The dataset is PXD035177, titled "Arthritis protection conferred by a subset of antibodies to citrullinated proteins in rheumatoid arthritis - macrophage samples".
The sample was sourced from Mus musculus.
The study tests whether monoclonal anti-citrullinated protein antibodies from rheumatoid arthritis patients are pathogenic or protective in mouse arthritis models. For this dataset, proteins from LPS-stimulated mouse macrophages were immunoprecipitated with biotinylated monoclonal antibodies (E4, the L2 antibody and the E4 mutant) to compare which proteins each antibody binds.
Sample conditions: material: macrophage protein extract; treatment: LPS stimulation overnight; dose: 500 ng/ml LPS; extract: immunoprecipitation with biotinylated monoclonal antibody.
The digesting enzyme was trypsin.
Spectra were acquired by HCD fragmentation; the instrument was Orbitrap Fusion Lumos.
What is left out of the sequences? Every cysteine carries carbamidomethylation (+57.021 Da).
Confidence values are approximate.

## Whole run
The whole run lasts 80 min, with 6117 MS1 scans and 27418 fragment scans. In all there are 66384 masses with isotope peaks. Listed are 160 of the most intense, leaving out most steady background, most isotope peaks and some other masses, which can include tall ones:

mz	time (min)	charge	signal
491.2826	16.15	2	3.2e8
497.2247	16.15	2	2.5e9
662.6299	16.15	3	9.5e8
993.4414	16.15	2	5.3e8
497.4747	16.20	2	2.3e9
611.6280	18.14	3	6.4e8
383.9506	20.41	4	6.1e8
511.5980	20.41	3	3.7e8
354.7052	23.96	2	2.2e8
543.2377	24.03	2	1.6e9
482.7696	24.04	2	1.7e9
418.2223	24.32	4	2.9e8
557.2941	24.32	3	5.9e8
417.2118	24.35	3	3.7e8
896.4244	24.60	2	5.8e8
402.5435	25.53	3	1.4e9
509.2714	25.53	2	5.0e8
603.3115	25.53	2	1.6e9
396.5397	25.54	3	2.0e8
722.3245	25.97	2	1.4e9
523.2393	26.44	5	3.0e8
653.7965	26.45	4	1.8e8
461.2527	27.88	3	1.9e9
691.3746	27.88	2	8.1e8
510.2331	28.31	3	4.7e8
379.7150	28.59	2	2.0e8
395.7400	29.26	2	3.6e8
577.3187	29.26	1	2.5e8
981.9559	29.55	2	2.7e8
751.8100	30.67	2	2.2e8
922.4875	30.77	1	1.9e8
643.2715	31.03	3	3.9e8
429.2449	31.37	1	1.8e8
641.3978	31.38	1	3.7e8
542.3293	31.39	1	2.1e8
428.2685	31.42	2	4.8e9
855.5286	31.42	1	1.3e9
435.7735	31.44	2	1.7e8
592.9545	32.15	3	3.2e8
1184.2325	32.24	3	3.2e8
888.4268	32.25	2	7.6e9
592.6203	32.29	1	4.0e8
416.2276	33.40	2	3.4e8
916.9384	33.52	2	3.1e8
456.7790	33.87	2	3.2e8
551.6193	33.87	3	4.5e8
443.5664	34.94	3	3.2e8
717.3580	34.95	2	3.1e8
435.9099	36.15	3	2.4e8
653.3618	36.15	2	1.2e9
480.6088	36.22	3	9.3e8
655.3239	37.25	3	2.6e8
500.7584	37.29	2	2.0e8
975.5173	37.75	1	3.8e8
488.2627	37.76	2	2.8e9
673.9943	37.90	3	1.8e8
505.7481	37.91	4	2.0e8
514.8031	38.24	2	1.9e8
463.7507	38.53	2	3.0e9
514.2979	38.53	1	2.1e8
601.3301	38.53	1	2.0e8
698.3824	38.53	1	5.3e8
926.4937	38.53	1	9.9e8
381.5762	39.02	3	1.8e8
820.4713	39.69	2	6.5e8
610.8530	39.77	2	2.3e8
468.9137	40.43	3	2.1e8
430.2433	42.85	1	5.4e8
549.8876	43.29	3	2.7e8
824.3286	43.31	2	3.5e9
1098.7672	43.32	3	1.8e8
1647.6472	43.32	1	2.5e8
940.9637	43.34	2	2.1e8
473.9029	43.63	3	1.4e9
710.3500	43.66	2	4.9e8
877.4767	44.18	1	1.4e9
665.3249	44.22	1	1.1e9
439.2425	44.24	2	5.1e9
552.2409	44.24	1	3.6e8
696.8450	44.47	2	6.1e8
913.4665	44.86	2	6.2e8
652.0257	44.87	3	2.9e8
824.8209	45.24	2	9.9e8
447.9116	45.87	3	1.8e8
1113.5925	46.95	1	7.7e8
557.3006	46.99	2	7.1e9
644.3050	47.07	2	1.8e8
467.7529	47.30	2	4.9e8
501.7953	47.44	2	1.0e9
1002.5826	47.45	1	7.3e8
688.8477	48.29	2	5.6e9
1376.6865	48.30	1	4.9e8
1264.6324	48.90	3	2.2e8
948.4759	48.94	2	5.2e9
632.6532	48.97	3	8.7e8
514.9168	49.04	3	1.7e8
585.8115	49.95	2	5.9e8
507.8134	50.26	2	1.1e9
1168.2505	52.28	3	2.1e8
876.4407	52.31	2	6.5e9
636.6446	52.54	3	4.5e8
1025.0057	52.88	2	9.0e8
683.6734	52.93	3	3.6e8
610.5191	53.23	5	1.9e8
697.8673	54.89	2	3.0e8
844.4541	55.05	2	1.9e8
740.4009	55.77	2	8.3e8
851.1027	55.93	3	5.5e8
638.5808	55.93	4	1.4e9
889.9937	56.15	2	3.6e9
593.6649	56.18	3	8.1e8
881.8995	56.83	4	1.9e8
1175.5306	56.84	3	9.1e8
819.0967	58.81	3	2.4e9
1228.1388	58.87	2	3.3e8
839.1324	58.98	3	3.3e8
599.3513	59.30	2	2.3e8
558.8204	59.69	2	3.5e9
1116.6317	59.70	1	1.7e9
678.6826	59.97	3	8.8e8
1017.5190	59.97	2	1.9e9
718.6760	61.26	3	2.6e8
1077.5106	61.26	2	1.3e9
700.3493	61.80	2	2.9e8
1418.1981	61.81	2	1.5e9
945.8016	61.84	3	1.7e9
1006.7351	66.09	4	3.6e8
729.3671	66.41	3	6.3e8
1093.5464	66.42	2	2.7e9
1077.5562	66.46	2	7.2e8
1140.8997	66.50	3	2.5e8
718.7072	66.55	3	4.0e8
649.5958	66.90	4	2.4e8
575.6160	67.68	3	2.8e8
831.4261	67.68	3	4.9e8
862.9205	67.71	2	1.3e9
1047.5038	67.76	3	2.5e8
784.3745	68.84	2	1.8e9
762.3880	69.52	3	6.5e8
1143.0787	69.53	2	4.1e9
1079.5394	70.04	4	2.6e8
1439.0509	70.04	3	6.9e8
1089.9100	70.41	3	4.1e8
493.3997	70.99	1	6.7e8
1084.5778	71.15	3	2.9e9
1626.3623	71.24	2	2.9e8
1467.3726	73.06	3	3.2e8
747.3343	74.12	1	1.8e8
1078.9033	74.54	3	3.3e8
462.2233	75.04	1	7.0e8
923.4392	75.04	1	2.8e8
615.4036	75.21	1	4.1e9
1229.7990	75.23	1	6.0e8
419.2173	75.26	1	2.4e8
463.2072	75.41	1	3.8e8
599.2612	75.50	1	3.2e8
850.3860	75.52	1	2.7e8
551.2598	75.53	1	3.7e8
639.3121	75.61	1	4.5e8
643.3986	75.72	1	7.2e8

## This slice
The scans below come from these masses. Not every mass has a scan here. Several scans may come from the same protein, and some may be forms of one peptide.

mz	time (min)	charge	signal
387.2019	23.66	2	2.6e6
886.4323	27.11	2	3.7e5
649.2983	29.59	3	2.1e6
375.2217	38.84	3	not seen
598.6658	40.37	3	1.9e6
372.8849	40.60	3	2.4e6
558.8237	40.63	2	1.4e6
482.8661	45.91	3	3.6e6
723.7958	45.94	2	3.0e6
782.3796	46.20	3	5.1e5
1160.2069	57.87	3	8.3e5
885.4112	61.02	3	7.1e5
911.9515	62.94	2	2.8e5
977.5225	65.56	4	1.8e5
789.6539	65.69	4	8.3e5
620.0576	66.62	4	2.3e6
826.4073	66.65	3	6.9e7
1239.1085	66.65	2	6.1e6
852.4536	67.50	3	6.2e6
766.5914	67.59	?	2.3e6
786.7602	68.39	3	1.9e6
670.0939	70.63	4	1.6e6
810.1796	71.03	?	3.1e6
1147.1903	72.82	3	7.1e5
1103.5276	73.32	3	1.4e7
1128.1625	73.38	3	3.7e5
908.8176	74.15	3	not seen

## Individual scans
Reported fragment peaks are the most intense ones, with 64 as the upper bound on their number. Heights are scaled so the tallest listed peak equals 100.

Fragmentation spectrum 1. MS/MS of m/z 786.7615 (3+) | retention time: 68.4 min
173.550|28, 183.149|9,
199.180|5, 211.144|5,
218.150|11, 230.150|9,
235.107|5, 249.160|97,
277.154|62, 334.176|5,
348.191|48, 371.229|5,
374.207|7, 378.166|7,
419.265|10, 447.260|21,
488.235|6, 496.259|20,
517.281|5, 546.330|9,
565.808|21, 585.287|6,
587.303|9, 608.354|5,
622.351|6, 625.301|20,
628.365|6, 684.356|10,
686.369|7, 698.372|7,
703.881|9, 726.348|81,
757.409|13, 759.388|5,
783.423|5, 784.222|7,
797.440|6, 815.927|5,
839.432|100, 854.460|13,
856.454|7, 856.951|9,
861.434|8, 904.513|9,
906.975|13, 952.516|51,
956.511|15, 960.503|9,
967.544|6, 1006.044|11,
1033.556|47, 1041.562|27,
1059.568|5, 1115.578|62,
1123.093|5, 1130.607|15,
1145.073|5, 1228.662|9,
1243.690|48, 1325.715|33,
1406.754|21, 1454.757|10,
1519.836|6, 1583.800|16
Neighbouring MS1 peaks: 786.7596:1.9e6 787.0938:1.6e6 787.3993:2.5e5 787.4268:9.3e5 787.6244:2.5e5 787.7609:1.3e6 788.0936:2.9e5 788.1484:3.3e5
Identified fragments:
218.150,y2 +AK
496.259,y4 +FM
625.301,y5 +E
726.348,y6 +T
839.432,y7 +I
952.516,y8 +I
1115.578,y9 +Y
1228.662,y10 +I
1325.715,y11 +P
1454.757,y12 +E
1583.800,y13 +E
856.454,y14++ +K
906.975,y15++ +T
956.511,y16++ +V
1006.044,y17++ +V
1041.562,y18++ +A
1123.093,y19++ +Y
277.154,b2 +LY
348.191,b3 +A
447.260,b4 +V
546.330,b5 +V
904.513,b8 +TKE
1033.556,b9 +E
517.281,b9++
1130.607,b10 +P
565.808,b10++
1243.690,b11 +I
622.351,b11++
1406.754,b12 +Y
703.881,b12++
1519.836,b13 +I
249.160,a2
419.265,a4
183.149,internal PI-CO
211.144,internal PI
230.150,internal TK
235.107,internal YA
334.176,internal YAV
371.229,internal AVVT
374.207,internal PIY
378.166,internal TEF
488.235,internal TKEE
856.951,y14++ M+1
Peptide call: LYAVVTKEEPIYIITEFMAK [secure, 99%]
Source protein: Tyrosine-protein kinase Lyn (Lyn, P25911)

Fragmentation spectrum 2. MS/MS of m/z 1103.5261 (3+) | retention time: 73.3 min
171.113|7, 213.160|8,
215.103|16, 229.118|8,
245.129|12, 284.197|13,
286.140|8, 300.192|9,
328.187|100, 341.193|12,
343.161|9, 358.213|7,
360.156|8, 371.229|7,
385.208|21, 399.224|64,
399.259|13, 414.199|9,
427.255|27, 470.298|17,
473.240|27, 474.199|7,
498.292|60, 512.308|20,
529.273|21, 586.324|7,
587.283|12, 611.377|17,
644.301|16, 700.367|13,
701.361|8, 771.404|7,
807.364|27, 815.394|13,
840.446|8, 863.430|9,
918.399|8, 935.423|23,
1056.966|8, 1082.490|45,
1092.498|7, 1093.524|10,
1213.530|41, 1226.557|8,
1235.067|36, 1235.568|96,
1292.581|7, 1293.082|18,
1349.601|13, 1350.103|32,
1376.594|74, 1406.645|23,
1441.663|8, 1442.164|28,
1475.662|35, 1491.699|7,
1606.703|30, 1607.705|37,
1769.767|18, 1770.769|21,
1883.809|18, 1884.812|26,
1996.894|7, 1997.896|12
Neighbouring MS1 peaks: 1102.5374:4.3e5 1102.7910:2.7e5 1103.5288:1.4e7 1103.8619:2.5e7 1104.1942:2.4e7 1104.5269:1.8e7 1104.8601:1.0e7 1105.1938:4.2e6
Identified fragments:
341.193,y3 +HGK
529.273,y5 +ST
644.301,y6 +D
807.364,y7 +Y
935.423,y8 +Q
1082.490,y9 +F
1213.530,y10 +M
1376.594,y11 +Y
1475.662,y12 +V
1606.703,y13 +M
1769.767,y14 +Y
1883.809,y15 +N
1996.894,y16 +L
1235.067,y20++
1292.581,y21++ +D
1349.601,y22++ +N
1441.663,y24++ +AI
229.118,b2 +VE
328.187,b3 +V
427.255,b4 +V
498.292,b5 +A
611.377,b6 +I
840.446,b8 +ND
918.399,y8-NH3
1226.557,y20-NH3++
300.192,a3
399.259,a4
470.298,a5
171.113,internal VA
245.129,internal PF
284.197,internal VAI
343.161,internal IND
358.213,internal PFI
360.156,internal DPF
399.224,internal EVVA
414.199,internal AIND
473.240,internal DPFI
474.199,internal NDPF
586.324,internal PFIDL
700.367,internal PFIDLN
1235.568,y20++ M+1
1293.082,y21++ M+1
1350.103,y22++ M+1
1607.705,y13 M+1
1770.769,y14 M+1
1884.812,y15 M+1
1997.896,y16 M+1
Peptide call: VEVVAINDPFIDLNYMVYMFQYDSTHGK [favoured, 75%]

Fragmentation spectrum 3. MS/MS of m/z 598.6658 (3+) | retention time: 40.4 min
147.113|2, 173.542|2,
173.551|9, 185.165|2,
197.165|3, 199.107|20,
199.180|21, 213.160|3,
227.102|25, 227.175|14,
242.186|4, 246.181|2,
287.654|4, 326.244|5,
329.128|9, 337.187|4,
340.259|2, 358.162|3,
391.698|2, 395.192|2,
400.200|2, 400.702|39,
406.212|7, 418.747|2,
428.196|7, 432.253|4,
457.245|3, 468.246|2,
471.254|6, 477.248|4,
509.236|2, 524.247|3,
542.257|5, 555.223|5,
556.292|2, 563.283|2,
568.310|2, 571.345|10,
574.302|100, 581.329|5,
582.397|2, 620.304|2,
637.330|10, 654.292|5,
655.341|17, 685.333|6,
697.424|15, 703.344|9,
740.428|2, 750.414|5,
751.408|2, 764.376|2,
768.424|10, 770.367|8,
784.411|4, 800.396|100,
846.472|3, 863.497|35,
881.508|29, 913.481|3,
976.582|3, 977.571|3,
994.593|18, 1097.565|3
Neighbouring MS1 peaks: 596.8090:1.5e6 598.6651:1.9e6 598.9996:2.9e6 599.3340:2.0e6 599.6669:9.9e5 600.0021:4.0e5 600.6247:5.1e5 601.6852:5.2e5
Identified fragments:
147.113,y1 +K
246.181,y2 +V
406.212,y3 +C
477.248,y4 +A
574.302,y5 +P
287.654,y5++
703.344,y6 +E
800.396,y7 +P
400.702,y7++
913.481,y8 +L
457.245,y8++
1097.565,y10 +PS
784.411,y14++
227.175,b2 +II
340.259,b3 +I
582.397,b5 +KN
697.424,b6 +D
881.508,b8 +PS
994.593,b9 +L
685.333,y6-H2O
391.698,y7-H2O++
863.497,b8-H2O
432.253,b8-H2O++
976.582,b9-H2O
977.571,b9-NH3
199.180,a2
199.107,internal PE-CO
227.102,internal PE
242.186,internal IK
329.128,internal PAC
395.192,internal PEPA
428.196,internal PACV
471.254,internal IKND
555.223,internal PEPAC
654.292,internal PEPACV
Peptide call: IIIKNDPSLPEPACVK [secure, 99%]
Source protein: Asparagine--tRNA ligase, cytoplasmic (Nars1, Q8BP47)

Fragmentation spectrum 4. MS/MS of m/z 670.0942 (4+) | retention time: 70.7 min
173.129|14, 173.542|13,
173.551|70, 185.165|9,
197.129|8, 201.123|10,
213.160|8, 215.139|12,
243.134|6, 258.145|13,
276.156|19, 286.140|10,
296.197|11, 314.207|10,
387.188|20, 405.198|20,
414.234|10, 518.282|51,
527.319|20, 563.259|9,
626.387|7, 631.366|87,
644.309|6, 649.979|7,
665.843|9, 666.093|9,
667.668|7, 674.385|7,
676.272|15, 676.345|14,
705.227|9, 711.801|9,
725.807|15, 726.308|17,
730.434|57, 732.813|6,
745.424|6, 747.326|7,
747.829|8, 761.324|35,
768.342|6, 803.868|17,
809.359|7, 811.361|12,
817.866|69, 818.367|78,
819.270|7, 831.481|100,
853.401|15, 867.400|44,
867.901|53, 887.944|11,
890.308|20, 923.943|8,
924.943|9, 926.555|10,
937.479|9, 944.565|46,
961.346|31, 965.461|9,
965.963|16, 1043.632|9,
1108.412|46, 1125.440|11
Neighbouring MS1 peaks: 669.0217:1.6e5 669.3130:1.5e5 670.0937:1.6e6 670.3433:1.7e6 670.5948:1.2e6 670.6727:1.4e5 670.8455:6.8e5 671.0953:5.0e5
Identified fragments:
276.156,y2 +EK
405.198,y3 +E
518.282,y4 +L
631.366,y5 +L
730.434,y6 +V
831.481,y7 +T
944.565,y8 +L
1043.632,y9 +V
705.227,b5
819.270,b6 +N
890.308,b7 +A
961.346,b8 +A
1108.412,b9 +F
676.272,b11++ +KD
725.807,b12++ +V
761.324,b13++ +A
817.866,b14++ +L
867.400,b15++ +V
923.943,b16++ +L
649.979,b17+++ +T
258.145,y2-H2O
387.188,y3-H2O
926.555,y8-H2O
809.359,b14-NH3++
965.461,b17-H2O++
665.843,prec-NH3++++
173.129,internal TV-CO
185.165,internal LV-CO
197.129,internal LT-H2O
201.123,internal TV
213.160,internal LV
215.139,internal LT
243.134,internal LE
286.140,internal DVA
296.197,internal VLT-H2O
314.207,internal VLT
414.234,internal KDVA
666.093,prec-NH3++++ M+1
726.308,b12++ M+1
818.367,b14++ M+1
867.901,b15++ M+1
965.963,b17-H2O++ M+1
Peptide call: YCDHENAAFKDVALVLTVLLEEK [secure, 99%]
Source protein: Torsin-1A-interacting protein 1 (Tor1aip1, Q921T2)

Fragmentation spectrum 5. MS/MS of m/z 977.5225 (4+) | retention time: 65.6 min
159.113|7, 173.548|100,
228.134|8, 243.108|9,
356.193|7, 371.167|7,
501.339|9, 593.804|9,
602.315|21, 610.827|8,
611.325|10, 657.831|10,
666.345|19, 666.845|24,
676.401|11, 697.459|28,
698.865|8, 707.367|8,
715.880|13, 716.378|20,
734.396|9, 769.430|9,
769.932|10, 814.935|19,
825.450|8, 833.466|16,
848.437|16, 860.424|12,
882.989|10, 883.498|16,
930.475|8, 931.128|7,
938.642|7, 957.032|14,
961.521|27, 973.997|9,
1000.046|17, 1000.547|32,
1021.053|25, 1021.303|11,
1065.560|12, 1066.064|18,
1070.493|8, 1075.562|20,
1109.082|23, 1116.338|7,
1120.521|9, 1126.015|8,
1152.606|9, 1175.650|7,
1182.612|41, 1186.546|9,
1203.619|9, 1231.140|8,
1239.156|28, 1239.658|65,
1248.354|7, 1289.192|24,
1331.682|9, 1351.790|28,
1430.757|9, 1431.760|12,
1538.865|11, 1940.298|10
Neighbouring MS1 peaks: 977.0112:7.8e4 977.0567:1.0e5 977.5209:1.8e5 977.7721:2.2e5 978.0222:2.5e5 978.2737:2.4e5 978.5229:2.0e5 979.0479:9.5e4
Identified fragments:
159.113,y3++ +GLK
501.339,y5 +AL
697.459,y7 +PV
938.642,y9 +KI
1351.790,y13
676.401,y13++
769.430,y15++ +GE
833.466,y16++ +Q
882.989,y17++ +V
1000.046,y19++ +SF
1065.560,y20++ +M
1109.082,y21++ +S
1182.612,y22++ +F
1239.156,y23++ +I
734.396,b7
848.437,b8 +N
961.521,b9 +I
1075.562,b10 +N
1203.619,b11 +Q
602.315,b11++
1331.682,b12 +Q
666.345,b12++
1430.757,b13 +V
715.880,b13++
716.378,b7-H2O
593.804,b11-NH3++
657.831,b12-NH3++
707.367,b13-NH3++
228.134,internal LN
243.108,internal QN
356.193,internal QNI
371.167,internal NQQ
666.845,b12++ M+1
769.932,y15++ M+1
883.498,y17++ M+1
1000.547,y19++ M+1
1066.064,y20++ M+1
1239.658,y23++ M+1
1431.760,b13 M+1
Peptide call: ALHLNGQNINQQVIFSMSFVQGEPSNDKIPVALGLK [secure, 99%]
Source protein: Interleukin-1 beta (Il1b, P10749)

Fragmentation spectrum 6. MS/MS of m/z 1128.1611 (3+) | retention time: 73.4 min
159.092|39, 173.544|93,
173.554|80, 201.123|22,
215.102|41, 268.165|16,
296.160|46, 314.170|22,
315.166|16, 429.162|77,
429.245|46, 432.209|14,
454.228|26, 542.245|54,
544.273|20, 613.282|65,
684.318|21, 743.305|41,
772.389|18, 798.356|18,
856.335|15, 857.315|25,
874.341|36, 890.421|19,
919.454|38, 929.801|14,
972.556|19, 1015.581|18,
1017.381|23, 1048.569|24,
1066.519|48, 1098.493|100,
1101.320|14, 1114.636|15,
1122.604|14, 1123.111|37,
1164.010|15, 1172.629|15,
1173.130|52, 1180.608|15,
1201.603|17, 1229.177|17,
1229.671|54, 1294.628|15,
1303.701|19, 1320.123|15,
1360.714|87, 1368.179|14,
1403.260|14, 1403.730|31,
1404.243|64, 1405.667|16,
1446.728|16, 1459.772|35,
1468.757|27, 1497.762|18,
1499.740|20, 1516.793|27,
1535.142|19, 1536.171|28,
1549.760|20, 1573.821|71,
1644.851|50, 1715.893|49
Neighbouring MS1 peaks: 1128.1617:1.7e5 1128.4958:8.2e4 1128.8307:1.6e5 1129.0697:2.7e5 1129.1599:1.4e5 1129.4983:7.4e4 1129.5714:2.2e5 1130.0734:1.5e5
Identified fragments:
429.245,y4
544.273,y5 +D
772.389,y7 +EV
919.454,y8 +F
1066.519,y9 +F
1294.628,y11 +DL
1098.493,y19++
1164.010,y20++ +M
215.102,b2 +[Acetyl]-AT
314.170,b3 +V
296.160,b3-H2O
454.228,internal PELN
743.305,internal PELNCE
Peptide call: [Acetyl]-ATVPELNCEMPPFDSDENDLFFEVDGPQK [probable, 90%]
Source protein: Interleukin-1 beta (Il1b, P10749)

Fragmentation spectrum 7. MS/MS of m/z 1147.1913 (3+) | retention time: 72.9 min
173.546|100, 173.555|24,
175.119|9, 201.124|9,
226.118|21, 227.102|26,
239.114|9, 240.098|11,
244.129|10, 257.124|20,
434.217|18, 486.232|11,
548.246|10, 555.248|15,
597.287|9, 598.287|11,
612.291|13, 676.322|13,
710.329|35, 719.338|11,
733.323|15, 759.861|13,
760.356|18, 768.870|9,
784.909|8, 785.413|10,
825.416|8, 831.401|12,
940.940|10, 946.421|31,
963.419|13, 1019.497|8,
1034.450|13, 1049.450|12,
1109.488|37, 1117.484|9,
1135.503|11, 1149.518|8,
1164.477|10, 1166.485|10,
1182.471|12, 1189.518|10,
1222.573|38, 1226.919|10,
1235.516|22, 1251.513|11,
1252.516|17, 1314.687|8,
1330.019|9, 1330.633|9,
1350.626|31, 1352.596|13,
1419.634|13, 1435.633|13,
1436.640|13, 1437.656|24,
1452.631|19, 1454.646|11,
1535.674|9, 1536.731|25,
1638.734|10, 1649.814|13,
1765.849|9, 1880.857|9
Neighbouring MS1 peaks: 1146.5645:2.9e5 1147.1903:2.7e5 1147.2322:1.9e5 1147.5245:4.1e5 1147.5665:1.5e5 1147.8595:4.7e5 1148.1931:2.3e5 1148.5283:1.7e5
Identified fragments:
244.129,y2 +QP
1149.518,y10
486.232,b4
831.401,b7 +PTF
946.421,b8 +D
1109.488,b9 +Y
555.248,b9++
1222.573,b10 +L
1350.626,b11 +Q
1437.656,b12 +S
719.338,b12++
1536.731,b13 +V
768.870,b13++
1649.814,b14 +L
825.416,b14++
226.118,y2-H2O
227.102,y2-NH3
710.329,b12-H2O++
759.861,b13-H2O++
760.356,b13-NH3++
548.246,internal QYQQ
Peptide call: AEERPTFDYLQSVLDDFYTATEGQYQQQP [probable, 90%]
Source protein: Tyrosine-protein kinase Lyn (Lyn, P25911)

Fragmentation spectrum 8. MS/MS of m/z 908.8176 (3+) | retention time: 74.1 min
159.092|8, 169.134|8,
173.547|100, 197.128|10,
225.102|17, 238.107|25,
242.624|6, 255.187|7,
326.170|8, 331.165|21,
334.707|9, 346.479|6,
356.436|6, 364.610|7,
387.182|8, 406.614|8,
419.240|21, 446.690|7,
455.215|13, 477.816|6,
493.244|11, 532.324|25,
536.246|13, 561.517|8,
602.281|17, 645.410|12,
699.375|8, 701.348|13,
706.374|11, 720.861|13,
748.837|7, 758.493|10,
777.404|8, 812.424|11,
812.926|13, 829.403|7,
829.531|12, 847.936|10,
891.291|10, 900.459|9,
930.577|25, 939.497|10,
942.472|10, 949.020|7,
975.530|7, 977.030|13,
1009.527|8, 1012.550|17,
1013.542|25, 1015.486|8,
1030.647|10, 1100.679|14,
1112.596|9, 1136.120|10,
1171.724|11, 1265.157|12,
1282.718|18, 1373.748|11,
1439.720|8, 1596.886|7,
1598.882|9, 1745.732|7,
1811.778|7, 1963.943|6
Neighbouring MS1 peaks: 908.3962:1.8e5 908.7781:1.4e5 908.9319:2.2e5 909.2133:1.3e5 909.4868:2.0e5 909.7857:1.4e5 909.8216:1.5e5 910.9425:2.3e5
Identified fragments:
706.374,y6
900.459,y8 +GH
1013.542,y9 +L
1112.596,y10 +V
1282.718,y12 +GL
1596.886,y16
977.030,y19++ +GWI
1012.550,y20++ +A
197.128,b2 +PV
326.170,b3 +E
455.215,b4 +E
602.281,b5 +F
701.348,b6 +V
829.403,b8 +AG
1015.486,b9 +W
169.134,a2
159.092,W immonium
Peptide call: PVEEFVAGWISGAVGLVLGHPFDTVK [secure, 99%]
Source protein: Solute carrier family 25 member 45 (Slc25a45, Q8CFJ7)

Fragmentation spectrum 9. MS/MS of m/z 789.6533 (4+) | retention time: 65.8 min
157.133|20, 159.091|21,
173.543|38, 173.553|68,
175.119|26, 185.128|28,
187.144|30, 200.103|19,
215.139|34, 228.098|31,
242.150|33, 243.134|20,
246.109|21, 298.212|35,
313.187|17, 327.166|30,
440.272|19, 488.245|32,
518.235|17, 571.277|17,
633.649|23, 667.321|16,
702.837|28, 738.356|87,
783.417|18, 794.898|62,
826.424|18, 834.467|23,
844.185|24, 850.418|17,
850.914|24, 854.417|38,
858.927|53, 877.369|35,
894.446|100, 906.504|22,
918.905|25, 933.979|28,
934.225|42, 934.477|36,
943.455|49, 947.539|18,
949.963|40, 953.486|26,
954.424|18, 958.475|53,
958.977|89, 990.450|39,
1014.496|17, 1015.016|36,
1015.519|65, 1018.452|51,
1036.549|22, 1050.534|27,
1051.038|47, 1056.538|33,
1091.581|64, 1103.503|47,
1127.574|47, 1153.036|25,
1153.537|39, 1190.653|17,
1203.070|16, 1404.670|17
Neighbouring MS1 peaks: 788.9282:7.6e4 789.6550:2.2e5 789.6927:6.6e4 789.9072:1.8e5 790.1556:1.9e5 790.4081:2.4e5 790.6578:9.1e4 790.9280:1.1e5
Identified fragments:
175.119,y1 +R
571.277,y4 +HMQ
667.321,y10++
1404.670,y11 +A
702.837,y11++
738.356,y12++ +A
794.898,y13++ +I
858.927,y14++ +Q
894.446,y15++ +A
958.475,y16++ +Q
1015.016,y17++ +L
1050.534,y18++ +A
185.128,b2 +LA
298.212,b3 +L
783.417,b7
943.455,b8 +C
1056.538,b9 +L
1127.574,b10 +A
850.418,y14-NH3++
949.963,y16-NH3++
157.133,a2
313.187,internal ALQ
850.914,y14-NH3++ M+1
958.977,y16++ M+1
1015.519,y17++ M+1
1051.038,y18++ M+1
Peptide call: LALLQDECLALQAQIAAFTEQKEHMQR [secure, 99%]
Source protein: FK506-binding protein 15 (Fkbp15, Q6P9Q6)

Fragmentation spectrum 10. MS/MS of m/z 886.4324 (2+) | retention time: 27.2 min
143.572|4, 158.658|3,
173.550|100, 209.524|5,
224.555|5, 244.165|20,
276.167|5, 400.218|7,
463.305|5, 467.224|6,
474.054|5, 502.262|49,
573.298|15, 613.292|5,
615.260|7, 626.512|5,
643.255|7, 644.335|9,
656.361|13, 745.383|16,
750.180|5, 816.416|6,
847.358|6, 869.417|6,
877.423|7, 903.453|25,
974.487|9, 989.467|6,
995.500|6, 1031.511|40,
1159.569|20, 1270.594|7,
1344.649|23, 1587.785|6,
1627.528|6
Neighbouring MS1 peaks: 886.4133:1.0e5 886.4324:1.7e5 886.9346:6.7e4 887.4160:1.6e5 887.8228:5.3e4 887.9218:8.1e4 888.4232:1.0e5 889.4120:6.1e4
Identified fragments:
276.167,y2 +TR
502.262,y4 +PE
573.298,y5 +A
644.335,y6 +A
745.383,y7 +T
816.416,y8 +A
903.453,y9 +S
974.487,y10 +A
1031.511,y11 +G
1159.569,y12 +Q
1344.649,y14 +GQ
613.292,b7
869.417,b10 +QGA
1270.594,b15
467.224,b6-H2O
877.423,prec-H2O++
Peptide call: AGEGLGQQGASATAAPETR [secure, 99%]
Source protein: Ras-related protein Rab-32 (Rab32, Q9CZE3)

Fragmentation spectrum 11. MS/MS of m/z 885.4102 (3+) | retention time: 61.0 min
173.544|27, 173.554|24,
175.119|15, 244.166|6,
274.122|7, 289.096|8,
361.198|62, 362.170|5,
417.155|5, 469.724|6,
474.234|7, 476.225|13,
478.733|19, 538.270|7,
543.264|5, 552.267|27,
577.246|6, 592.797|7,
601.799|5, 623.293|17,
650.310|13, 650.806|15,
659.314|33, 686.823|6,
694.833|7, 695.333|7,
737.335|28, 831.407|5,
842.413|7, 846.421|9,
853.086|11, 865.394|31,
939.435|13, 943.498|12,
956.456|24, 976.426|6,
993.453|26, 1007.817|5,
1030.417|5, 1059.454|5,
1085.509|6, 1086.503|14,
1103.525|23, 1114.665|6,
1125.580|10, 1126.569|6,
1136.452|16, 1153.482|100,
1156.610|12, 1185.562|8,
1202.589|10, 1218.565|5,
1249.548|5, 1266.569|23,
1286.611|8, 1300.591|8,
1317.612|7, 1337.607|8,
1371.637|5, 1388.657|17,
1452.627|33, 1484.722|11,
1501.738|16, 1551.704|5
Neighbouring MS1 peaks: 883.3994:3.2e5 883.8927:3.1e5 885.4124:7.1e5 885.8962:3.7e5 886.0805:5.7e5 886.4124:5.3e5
Identified fragments:
175.119,y1 +R
361.198,y2 +W
476.225,y3 +D
623.293,y4 +F
737.335,y5 +N
865.394,y6 +Q
993.453,y7 +Q
1153.482,y8 +C
577.246,y8++
1266.569,y9 +I
1337.607,y10 +A
1452.627,y11 +D
1551.704,y12 +V
842.413,b8
956.456,b9 +N
478.733,b9++
1103.525,b10 +F
552.267,b10++
1202.589,b11 +V
601.799,b11++
1317.612,b12 +D
659.314,b12++
1388.657,b13 +A
694.833,b13++
1501.738,b14 +I
976.426,y7-NH3
1136.452,y8-NH3
1249.548,y9-NH3
939.435,b9-NH3
469.724,b9-H2O++
1085.509,b10-H2O
1086.503,b10-NH3
543.264,b10-H2O++
1185.562,b11-NH3
592.797,b11-H2O++
1300.591,b12-NH3
650.310,b12-H2O++
650.806,b12-NH3++
1371.637,b13-NH3
1484.722,b14-NH3
274.122,internal IC
289.096,internal CQ
362.170,internal FVD
417.155,internal CQQ
695.333,b13++ M+1
Peptide call: QLFHGTSANFVDAICQQNFDWR [secure, 99%]
Source protein: Protein mono-ADP-ribosyltransferase PARP12 (Parp12, Q8BZ20)

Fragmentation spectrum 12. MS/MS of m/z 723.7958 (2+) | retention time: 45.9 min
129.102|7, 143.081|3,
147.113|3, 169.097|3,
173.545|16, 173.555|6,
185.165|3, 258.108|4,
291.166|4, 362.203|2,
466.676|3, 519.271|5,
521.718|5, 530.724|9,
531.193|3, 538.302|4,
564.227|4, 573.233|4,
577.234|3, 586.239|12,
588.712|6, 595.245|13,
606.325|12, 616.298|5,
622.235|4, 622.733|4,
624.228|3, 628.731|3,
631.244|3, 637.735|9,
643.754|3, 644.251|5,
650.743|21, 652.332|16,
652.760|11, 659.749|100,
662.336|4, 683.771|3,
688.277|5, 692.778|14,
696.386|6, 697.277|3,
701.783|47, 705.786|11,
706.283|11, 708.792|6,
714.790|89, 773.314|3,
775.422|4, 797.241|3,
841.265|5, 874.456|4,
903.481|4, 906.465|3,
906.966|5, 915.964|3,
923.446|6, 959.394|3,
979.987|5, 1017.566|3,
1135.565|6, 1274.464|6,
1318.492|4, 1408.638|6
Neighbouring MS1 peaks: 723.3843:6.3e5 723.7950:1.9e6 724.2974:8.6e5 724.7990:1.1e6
Identified fragments:
147.113,y1 +K
291.166,y3 +SG
362.203,y4 +A
606.325,y6 +PF
773.314,y7 +E[Cation:Ca]
959.394,y8 +W
530.724,y9++ +T
595.245,y10++ +E
652.760,y11++ +D
688.277,y12++ +A
143.081,b2 +AA
258.108,b3 +D
841.265,b7
129.102,y1-H2O
521.718,y9-H2O++
586.239,y10-H2O++
643.754,y11-H2O++
644.251,y11-NH3++
714.790,prec-H2O++
Peptide call: AADETWEPFASGK, carrying a calcium ion in place of two protons (+37.947 Da) at an undetermined site [probable, 90%]
Source protein: Transthyretin (TTR, O46375, Bos taurus), a common contaminant

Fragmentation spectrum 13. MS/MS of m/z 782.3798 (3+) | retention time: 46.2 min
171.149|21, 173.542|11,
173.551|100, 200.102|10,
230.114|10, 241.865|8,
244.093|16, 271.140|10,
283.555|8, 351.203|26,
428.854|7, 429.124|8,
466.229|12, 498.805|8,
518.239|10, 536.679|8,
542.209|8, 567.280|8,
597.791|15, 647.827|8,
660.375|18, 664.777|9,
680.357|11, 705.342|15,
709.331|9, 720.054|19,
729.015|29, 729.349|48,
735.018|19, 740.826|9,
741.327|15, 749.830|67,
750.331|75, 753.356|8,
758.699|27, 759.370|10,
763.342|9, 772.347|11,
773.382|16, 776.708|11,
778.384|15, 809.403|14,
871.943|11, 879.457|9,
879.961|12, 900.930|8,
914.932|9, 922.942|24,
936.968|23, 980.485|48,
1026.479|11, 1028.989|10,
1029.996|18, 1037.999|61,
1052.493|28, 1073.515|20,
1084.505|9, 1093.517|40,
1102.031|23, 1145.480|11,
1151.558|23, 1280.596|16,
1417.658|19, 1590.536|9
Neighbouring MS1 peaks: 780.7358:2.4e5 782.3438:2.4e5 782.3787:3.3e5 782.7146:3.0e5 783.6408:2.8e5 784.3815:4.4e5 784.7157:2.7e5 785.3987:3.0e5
Identified fragments:
351.203,y3 +GFK
466.229,y4 +D
567.280,y5 +T
680.357,y6 +L
809.403,y7 +E
1052.493,y9 +DQ
1151.558,y10 +V
1280.596,y11 +E
1417.658,y12 +H
709.331,y12++
773.382,y13++ +K
879.457,y15++ +LV
936.968,y16++ +D
980.485,y17++ +S
1037.999,y18++ +D
1102.031,y19++ +Q
735.018,y19+++
758.699,y20+++ +A
271.140,b3 +AAQ
597.791,b11++
1026.479,b19++
518.239,y9-NH3++
1028.989,y18-H2O++
1093.517,y19-NH3++
776.708,prec-NH3+++
879.961,y15++ M+1
Peptide call: AAQDSDLVKHEVDQELTDGFK [secure, 99%]
Source protein: Torsin-1A-interacting protein 1 (Tor1aip1, Q921T2)

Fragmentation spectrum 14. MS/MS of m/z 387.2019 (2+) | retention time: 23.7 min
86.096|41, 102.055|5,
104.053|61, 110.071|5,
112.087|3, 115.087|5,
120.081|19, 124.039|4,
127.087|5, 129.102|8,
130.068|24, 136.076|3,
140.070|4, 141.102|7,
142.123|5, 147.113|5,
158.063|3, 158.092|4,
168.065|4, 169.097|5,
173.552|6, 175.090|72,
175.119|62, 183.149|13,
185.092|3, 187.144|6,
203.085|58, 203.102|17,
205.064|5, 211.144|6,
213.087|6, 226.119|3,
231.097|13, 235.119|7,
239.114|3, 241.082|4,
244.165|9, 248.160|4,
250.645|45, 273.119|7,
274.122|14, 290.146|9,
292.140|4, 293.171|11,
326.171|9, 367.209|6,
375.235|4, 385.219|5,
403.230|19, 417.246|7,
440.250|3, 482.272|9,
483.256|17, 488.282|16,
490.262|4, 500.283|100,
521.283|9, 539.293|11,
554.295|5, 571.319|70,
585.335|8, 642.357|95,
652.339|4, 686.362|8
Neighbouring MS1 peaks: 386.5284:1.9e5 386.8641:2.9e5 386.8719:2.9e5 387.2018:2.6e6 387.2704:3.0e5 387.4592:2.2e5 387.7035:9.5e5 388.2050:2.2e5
Identified fragments:
175.119,y1 +R
290.146,y2 +D
403.230,y3 +I
500.283,y4 +P
250.645,y4++
571.319,y5 +A
642.357,y6 +A
203.085,b2 +MA
274.122,b3 +A
158.092,y1-NH3
273.119,y2-NH3
385.219,y3-H2O
482.272,y4-H2O
483.256,y4-NH3
554.295,y5-NH3
175.090,a2
141.102,internal AP-CO
169.097,internal AP
183.149,internal PI-CO
211.144,internal PI
326.171,internal PID
86.096,L/I immonium
104.053,M immonium
112.087,R-NH3 immonium
Peptide call: MAAPIDR [secure, 99%]
Source protein: Heterogeneous nuclear ribonucleoprotein M (Hnrnpm, Q9D0E1)

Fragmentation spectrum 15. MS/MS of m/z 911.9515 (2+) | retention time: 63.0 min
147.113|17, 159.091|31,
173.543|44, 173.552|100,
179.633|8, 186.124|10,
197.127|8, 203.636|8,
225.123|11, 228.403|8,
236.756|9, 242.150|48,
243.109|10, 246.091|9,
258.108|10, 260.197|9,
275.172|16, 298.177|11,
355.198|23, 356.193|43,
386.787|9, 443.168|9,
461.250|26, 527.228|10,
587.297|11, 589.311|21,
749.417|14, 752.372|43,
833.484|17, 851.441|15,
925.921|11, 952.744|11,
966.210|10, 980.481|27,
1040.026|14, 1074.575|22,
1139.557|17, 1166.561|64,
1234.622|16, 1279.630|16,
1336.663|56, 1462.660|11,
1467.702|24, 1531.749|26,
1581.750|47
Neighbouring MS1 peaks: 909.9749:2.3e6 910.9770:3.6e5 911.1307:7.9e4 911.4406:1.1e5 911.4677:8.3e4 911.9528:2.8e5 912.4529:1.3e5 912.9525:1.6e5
Identified fragments:
147.113,y1 +K
275.172,y2 +Q
461.250,y3 +W
589.311,y4 +Q
752.372,y5 +Y
851.441,y6 +V
980.481,y7 +E
1166.561,y8 +W
1336.663,y10 +GL
1467.702,y11 +M
1581.750,y12 +N
242.150,b2 +IQ
356.193,b3 +N
225.123,b2-NH3
527.228,b5-NH3
243.109,internal QN
246.091,internal NM
159.091,W immonium
Peptide call: IQNMGLWEVYQWQK [secure, 99%]
Source protein: Protein mono-ADP-ribosyltransferase PARP12 (Parp12, Q8BZ20)

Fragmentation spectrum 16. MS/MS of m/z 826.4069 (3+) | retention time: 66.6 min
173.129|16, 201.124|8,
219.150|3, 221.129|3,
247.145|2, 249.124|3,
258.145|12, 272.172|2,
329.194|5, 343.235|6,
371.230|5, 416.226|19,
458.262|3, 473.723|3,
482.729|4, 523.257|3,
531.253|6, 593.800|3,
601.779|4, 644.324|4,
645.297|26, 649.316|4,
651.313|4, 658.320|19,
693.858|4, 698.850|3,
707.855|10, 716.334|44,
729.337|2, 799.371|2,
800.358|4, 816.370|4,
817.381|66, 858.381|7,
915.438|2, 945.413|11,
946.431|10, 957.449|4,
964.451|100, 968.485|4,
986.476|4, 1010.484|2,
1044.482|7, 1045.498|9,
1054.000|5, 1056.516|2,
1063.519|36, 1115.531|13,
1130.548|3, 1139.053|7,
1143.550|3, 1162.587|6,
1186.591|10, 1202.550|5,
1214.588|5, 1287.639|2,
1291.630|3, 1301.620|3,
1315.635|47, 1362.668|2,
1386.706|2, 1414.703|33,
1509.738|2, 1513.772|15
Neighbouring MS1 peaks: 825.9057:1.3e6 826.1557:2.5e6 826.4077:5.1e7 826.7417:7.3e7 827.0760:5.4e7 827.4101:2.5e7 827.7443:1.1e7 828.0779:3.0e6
Identified fragments:
272.172,y2 +PR
329.194,y3 +G
416.226,y4 +S
531.253,y5 +D
645.297,y6 +N
716.334,y7 +A
817.381,y8 +T
964.451,y9 +F
482.729,y9++
1063.519,y10 +V
1162.587,y11 +V
1291.630,y12 +E
1362.668,y13 +A
1509.738,y14 +F
1010.484,y18++
1054.000,y19++ +S
1139.053,y21++ +GI
201.124,b2 +SL
258.145,b3 +G
371.230,b4 +I
458.262,b5 +S
968.485,b9
1186.591,b11 +FA
593.800,b11++
1315.635,b12 +E
658.320,b12++
1414.703,b13 +V
707.855,b13++
1513.772,b14 +V
799.371,y8-H2O
800.358,y8-NH3
946.431,y9-H2O
473.723,y9-H2O++
523.257,y10-H2O++
1130.548,y21-NH3++
649.316,b12-H2O++
698.850,b13-H2O++
1143.550,b22-NH3++
173.129,a2
343.235,a4
1287.639,a12
1386.706,a13
219.150,internal VF-CO
221.129,internal FT-CO
247.145,internal VF
249.124,internal FT
729.337,internal PFHEFA
Peptide call: SLGISPFHEFAEVVFTANDSGPR [secure, 99%]
Source protein: Transthyretin (TTR, O46375, Bos taurus), a common contaminant

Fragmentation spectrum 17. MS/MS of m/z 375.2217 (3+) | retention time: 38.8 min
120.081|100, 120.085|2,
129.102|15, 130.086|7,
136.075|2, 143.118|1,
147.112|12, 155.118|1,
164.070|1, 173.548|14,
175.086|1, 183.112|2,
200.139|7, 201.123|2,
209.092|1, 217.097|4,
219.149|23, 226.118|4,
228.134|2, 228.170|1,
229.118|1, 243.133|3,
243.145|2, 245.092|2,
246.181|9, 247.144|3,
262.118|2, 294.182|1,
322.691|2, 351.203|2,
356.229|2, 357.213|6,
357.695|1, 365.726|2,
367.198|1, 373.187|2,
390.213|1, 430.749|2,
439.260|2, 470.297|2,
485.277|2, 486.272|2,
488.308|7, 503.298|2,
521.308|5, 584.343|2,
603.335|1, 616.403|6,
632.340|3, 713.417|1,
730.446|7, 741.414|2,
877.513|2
Identified fragments:
147.112,y1 +K
246.181,y2 +V
488.308,y4 +IE
616.403,y5 +K
730.446,y6 +N
365.726,y6++
877.513,y7 +F
439.260,y7++
247.144,b2 +FV
129.102,y1-H2O
130.086,y1-NH3
228.170,y2-H2O
357.213,y3-H2O
470.297,y4-H2O
713.417,y6-NH3
430.749,y7-NH3++
219.149,a2
201.123,internal EV-CO
229.118,internal EV
243.133,internal IE
243.145,internal NK
262.118,internal FN
356.229,internal NKI
390.213,internal FNK
503.298,internal FNKI
120.081,F immonium
Peptide call: FVFNKIEVK [secure, 99%]
Source protein: Interleukin-1 beta (Il1b, P10749)

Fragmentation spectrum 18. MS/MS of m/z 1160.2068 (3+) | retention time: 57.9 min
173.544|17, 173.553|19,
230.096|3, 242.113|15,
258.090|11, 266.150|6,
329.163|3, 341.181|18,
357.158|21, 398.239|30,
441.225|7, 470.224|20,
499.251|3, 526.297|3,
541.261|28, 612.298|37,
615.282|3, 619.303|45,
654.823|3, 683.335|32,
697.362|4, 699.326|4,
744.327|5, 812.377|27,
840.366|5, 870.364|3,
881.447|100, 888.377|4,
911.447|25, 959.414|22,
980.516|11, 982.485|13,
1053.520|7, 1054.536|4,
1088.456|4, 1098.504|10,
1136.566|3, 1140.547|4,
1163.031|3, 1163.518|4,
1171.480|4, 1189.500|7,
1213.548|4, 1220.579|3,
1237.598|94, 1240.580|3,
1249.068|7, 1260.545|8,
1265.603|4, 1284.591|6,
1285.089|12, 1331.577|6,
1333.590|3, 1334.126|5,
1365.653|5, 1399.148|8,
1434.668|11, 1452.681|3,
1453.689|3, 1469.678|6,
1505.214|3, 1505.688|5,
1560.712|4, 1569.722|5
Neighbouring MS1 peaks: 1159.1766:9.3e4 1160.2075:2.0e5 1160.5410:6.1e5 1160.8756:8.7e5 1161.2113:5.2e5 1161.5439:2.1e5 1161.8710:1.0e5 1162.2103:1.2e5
Identified fragments:
398.239,y4
526.297,y6 +GA
697.362,y8 +GN
881.447,y10 +PS
441.225,y10++
980.516,y11 +V
1140.547,y12 +C
1237.598,y13 +P
619.303,y13++
654.823,y14++ +A
1365.653,y15 +G
1452.681,y16 +S
1098.504,y22++
1163.031,y23++ +E
1213.548,y24++ +T
1249.068,y25++ +A
1284.591,y26++ +A
1334.126,y27++ +V
1469.678,y30++ +AAE
1569.722,y32++ +EA
242.113,b3 +[Acetyl]-AAG
341.181,b4 +V
470.224,b5 +E
541.261,b6 +A
612.298,b7 +A
683.335,b8 +A
812.377,b9 +E
911.447,b10 +V
982.485,b11 +A
1053.520,b12 +A
1220.579,y13-NH3
1434.668,y16-H2O
1560.712,y32-H2O++
1136.566,b13-H2O
1265.603,b14-H2O
230.096,internal PC-CO
258.090,internal PC
357.158,internal PCV
615.282,internal PKMEE
744.327,internal PKMEEE
1285.089,y26++ M+1
1453.689,y16 M+1
Peptide call: [Acetyl]-AAGVEAAAEVAATEPKMEEESGAPCVPSGNGAPGPK [secure, 99%]
Source protein: Heterogeneous nuclear ribonucleoprotein M (Hnrnpm, Q9D0E1)

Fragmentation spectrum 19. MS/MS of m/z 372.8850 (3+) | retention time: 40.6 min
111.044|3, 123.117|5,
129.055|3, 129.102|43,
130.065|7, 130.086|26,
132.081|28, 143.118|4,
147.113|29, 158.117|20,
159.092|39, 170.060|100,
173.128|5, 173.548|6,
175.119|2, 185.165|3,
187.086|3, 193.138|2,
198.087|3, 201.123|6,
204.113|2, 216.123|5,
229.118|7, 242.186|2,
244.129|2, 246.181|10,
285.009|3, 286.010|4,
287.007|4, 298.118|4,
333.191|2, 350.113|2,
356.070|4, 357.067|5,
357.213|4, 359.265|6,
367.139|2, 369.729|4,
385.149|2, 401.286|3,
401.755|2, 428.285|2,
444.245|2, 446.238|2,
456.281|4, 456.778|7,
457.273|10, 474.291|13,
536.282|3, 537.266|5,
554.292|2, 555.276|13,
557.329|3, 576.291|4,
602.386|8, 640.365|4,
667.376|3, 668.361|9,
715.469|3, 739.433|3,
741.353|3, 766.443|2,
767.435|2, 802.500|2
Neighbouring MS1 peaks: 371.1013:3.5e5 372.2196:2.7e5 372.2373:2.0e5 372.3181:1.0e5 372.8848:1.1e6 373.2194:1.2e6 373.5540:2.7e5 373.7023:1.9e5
Identified fragments:
147.113,y1 +K
246.181,y2 +V
359.265,y3 +L
474.291,y4 +D
602.386,y5 +K
715.469,y6 +L
802.500,y7 +S
401.755,y7++
129.102,y1-H2O
130.086,y1-NH3
456.281,y4-H2O
456.778,y8-H2O++
298.118,b2-NH3
385.149,b3-NH3
741.353,b6-NH3
357.213,internal LKD
444.245,internal SLKD
457.273,internal QSLK
159.092,W immonium
Peptide call: WQSLKDLVK [secure, 99%]
Source protein: Heterogeneous nuclear ribonucleoprotein M (Hnrnpm, Q9D0E1)

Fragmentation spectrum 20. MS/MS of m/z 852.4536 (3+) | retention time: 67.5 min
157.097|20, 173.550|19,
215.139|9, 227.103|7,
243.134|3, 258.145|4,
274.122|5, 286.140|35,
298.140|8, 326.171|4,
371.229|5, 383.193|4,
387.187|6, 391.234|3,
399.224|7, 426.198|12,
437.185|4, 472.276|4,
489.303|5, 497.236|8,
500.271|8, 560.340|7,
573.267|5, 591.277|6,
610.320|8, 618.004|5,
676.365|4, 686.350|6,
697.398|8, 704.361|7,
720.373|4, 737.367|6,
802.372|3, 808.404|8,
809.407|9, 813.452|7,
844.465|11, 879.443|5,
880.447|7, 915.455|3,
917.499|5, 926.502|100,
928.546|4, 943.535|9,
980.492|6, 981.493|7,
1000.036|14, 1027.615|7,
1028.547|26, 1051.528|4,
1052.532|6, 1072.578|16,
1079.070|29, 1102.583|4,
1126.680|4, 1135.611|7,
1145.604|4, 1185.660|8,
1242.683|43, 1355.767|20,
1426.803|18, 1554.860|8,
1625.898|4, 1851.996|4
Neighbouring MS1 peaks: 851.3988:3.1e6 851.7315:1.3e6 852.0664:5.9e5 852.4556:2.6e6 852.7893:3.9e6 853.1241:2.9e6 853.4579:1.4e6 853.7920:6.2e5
Identified fragments:
489.303,y5
560.340,y6 +A
697.398,y7 +H
844.465,y8 +F
943.535,y9 +V
472.276,y9++
1072.578,y10 +Q[Deamidated]
1185.660,y11 +L
1242.683,y12 +G
1355.767,y13 +L
1426.803,y14 +A
1554.860,y15 +Q
1625.898,y16 +A
813.452,y16++
1851.996,y18 +PE
926.502,y18++
1000.036,y19++ +F
1028.547,y20++ +G
1079.070,y21++ +T
1135.611,y22++ +I
157.097,b2 +GV
286.140,b3 +E
399.224,b4 +I
500.271,b5 +T
704.361,b7 +GF
917.499,y18-H2O++
686.350,b7-H2O
258.145,a3
371.229,a4
676.365,a7
215.139,internal IT
227.103,internal PE
243.134,internal EI
298.140,internal PEA
426.198,internal PEAQ
497.236,internal PEAQA
610.320,internal PEAQAL
Peptide call: GVEITGFPEAQALGLQ[Deamidated]VFHAGTALK [secure, 99%]
Source protein: Trifunctional purine biosynthetic protein adenosine-3 (Gart, Q64737)

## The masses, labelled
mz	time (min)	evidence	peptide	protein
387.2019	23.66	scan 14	MAAPIDR	Hnrnpm
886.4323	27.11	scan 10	AGEGLGQQGASATAAPETR	Rab32
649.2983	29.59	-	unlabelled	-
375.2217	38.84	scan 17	FVFNKIEVK	Il1b
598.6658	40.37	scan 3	IIIKNDPSLPEPACVK	Nars1
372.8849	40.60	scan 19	WQSLKDLVK	Hnrnpm
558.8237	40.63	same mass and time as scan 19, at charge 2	WQSLKDLVK	Hnrnpm
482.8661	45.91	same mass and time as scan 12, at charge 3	AADETWEPFASGK, carrying a calcium ion in place of two protons (+37.947 Da) at an undetermined site	TTR of Bos taurus, a contaminant
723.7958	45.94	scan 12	AADETWEPFASGK + a calcium ion in place of two protons (+37.947 Da) (site open)	TTR of Bos taurus, a contaminant
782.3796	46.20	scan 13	AAQDSDLVKHEVDQELTDGFK	Tor1aip1
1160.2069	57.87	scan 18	[Acetyl]-AAGVEAAAEVAATEPKMEEESGAPCVPSGNGAPGPK	Hnrnpm
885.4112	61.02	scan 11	QLFHGTSANFVDAICQQNFDWR	Parp12
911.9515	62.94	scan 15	IQNMGLWEVYQWQK	Parp12
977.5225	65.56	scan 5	ALHLNGQNINQQVIFSMSFVQGEPSNDKIPVALGLK	Il1b
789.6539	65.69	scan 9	LALLQDECLALQAQIAAFTEQKEHMQR	Fkbp15
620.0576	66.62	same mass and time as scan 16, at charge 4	SLGISPFHEFAEVVFTANDSGPR	TTR of Bos taurus, a contaminant
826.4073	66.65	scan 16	SLGISPFHEFAEVVFTANDSGPR	TTR of Bos taurus, a contaminant
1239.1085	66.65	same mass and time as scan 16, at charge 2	SLGISPFHEFAEVVFTANDSGPR	TTR of Bos taurus, a contaminant
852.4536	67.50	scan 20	GVEITGFPEAQALGLQ[Deamidated]VFHAGTALK	Gart
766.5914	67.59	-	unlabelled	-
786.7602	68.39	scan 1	LYAVVTKEEPIYIITEFMAK	Lyn
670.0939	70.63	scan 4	YCDHENAAFKDVALVLTVLLEEK	Tor1aip1
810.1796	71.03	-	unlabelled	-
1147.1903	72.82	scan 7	AEERPTFDYLQSVLDDFYTATEGQYQQQP	Lyn
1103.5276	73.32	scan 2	VEVVAINDPFIDLNYMVYMFQYDSTHGK (uncertain)	-
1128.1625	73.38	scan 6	[Acetyl]-ATVPELNCEMPPFDSDENDLFFEVDGPQK	Il1b
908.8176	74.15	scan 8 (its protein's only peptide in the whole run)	PVEEFVAGWISGAVGLVLGHPFDTVK	Slc25a45 (rests on one peptide)

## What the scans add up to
- Scans 1 and 7: 2 peptides of Tyrosine-protein kinase Lyn (Lyn, P25911). These scans cover residues 305-324 and 484-512 of its 512 residues.
- Scans 4 and 13: 2 peptides of Torsin-1A-interacting protein 1 (Tor1aip1, Q921T2). These scans cover residues 462-482 and 507-529 of its 595 residues.
- Scans 5, 6 and 17: 3 peptides of Interleukin-1 beta (Il1b, P10749). These scans cover residues 2-30, 145-180 and 216-224 of its 269 residues.
- Scans 11 and 15: 2 peptides of Protein mono-ADP-ribosyltransferase PARP12 (Parp12, Q8BZ20). These scans cover residues 542-555 and 571-592 of its 711 residues.
- Scans 12 and 16: 2 peptides of Transthyretin (TTR, O46375, Bos taurus), a common contaminant. These scans cover residues 56-68 and 101-123 of its 147 residues.
- Scans 14, 18 and 19: 3 peptides of Heterogeneous nuclear ribonucleoprotein M (Hnrnpm, Q9D0E1). These scans cover residues 2-37, 83-91 and 496-502 of its 729 residues.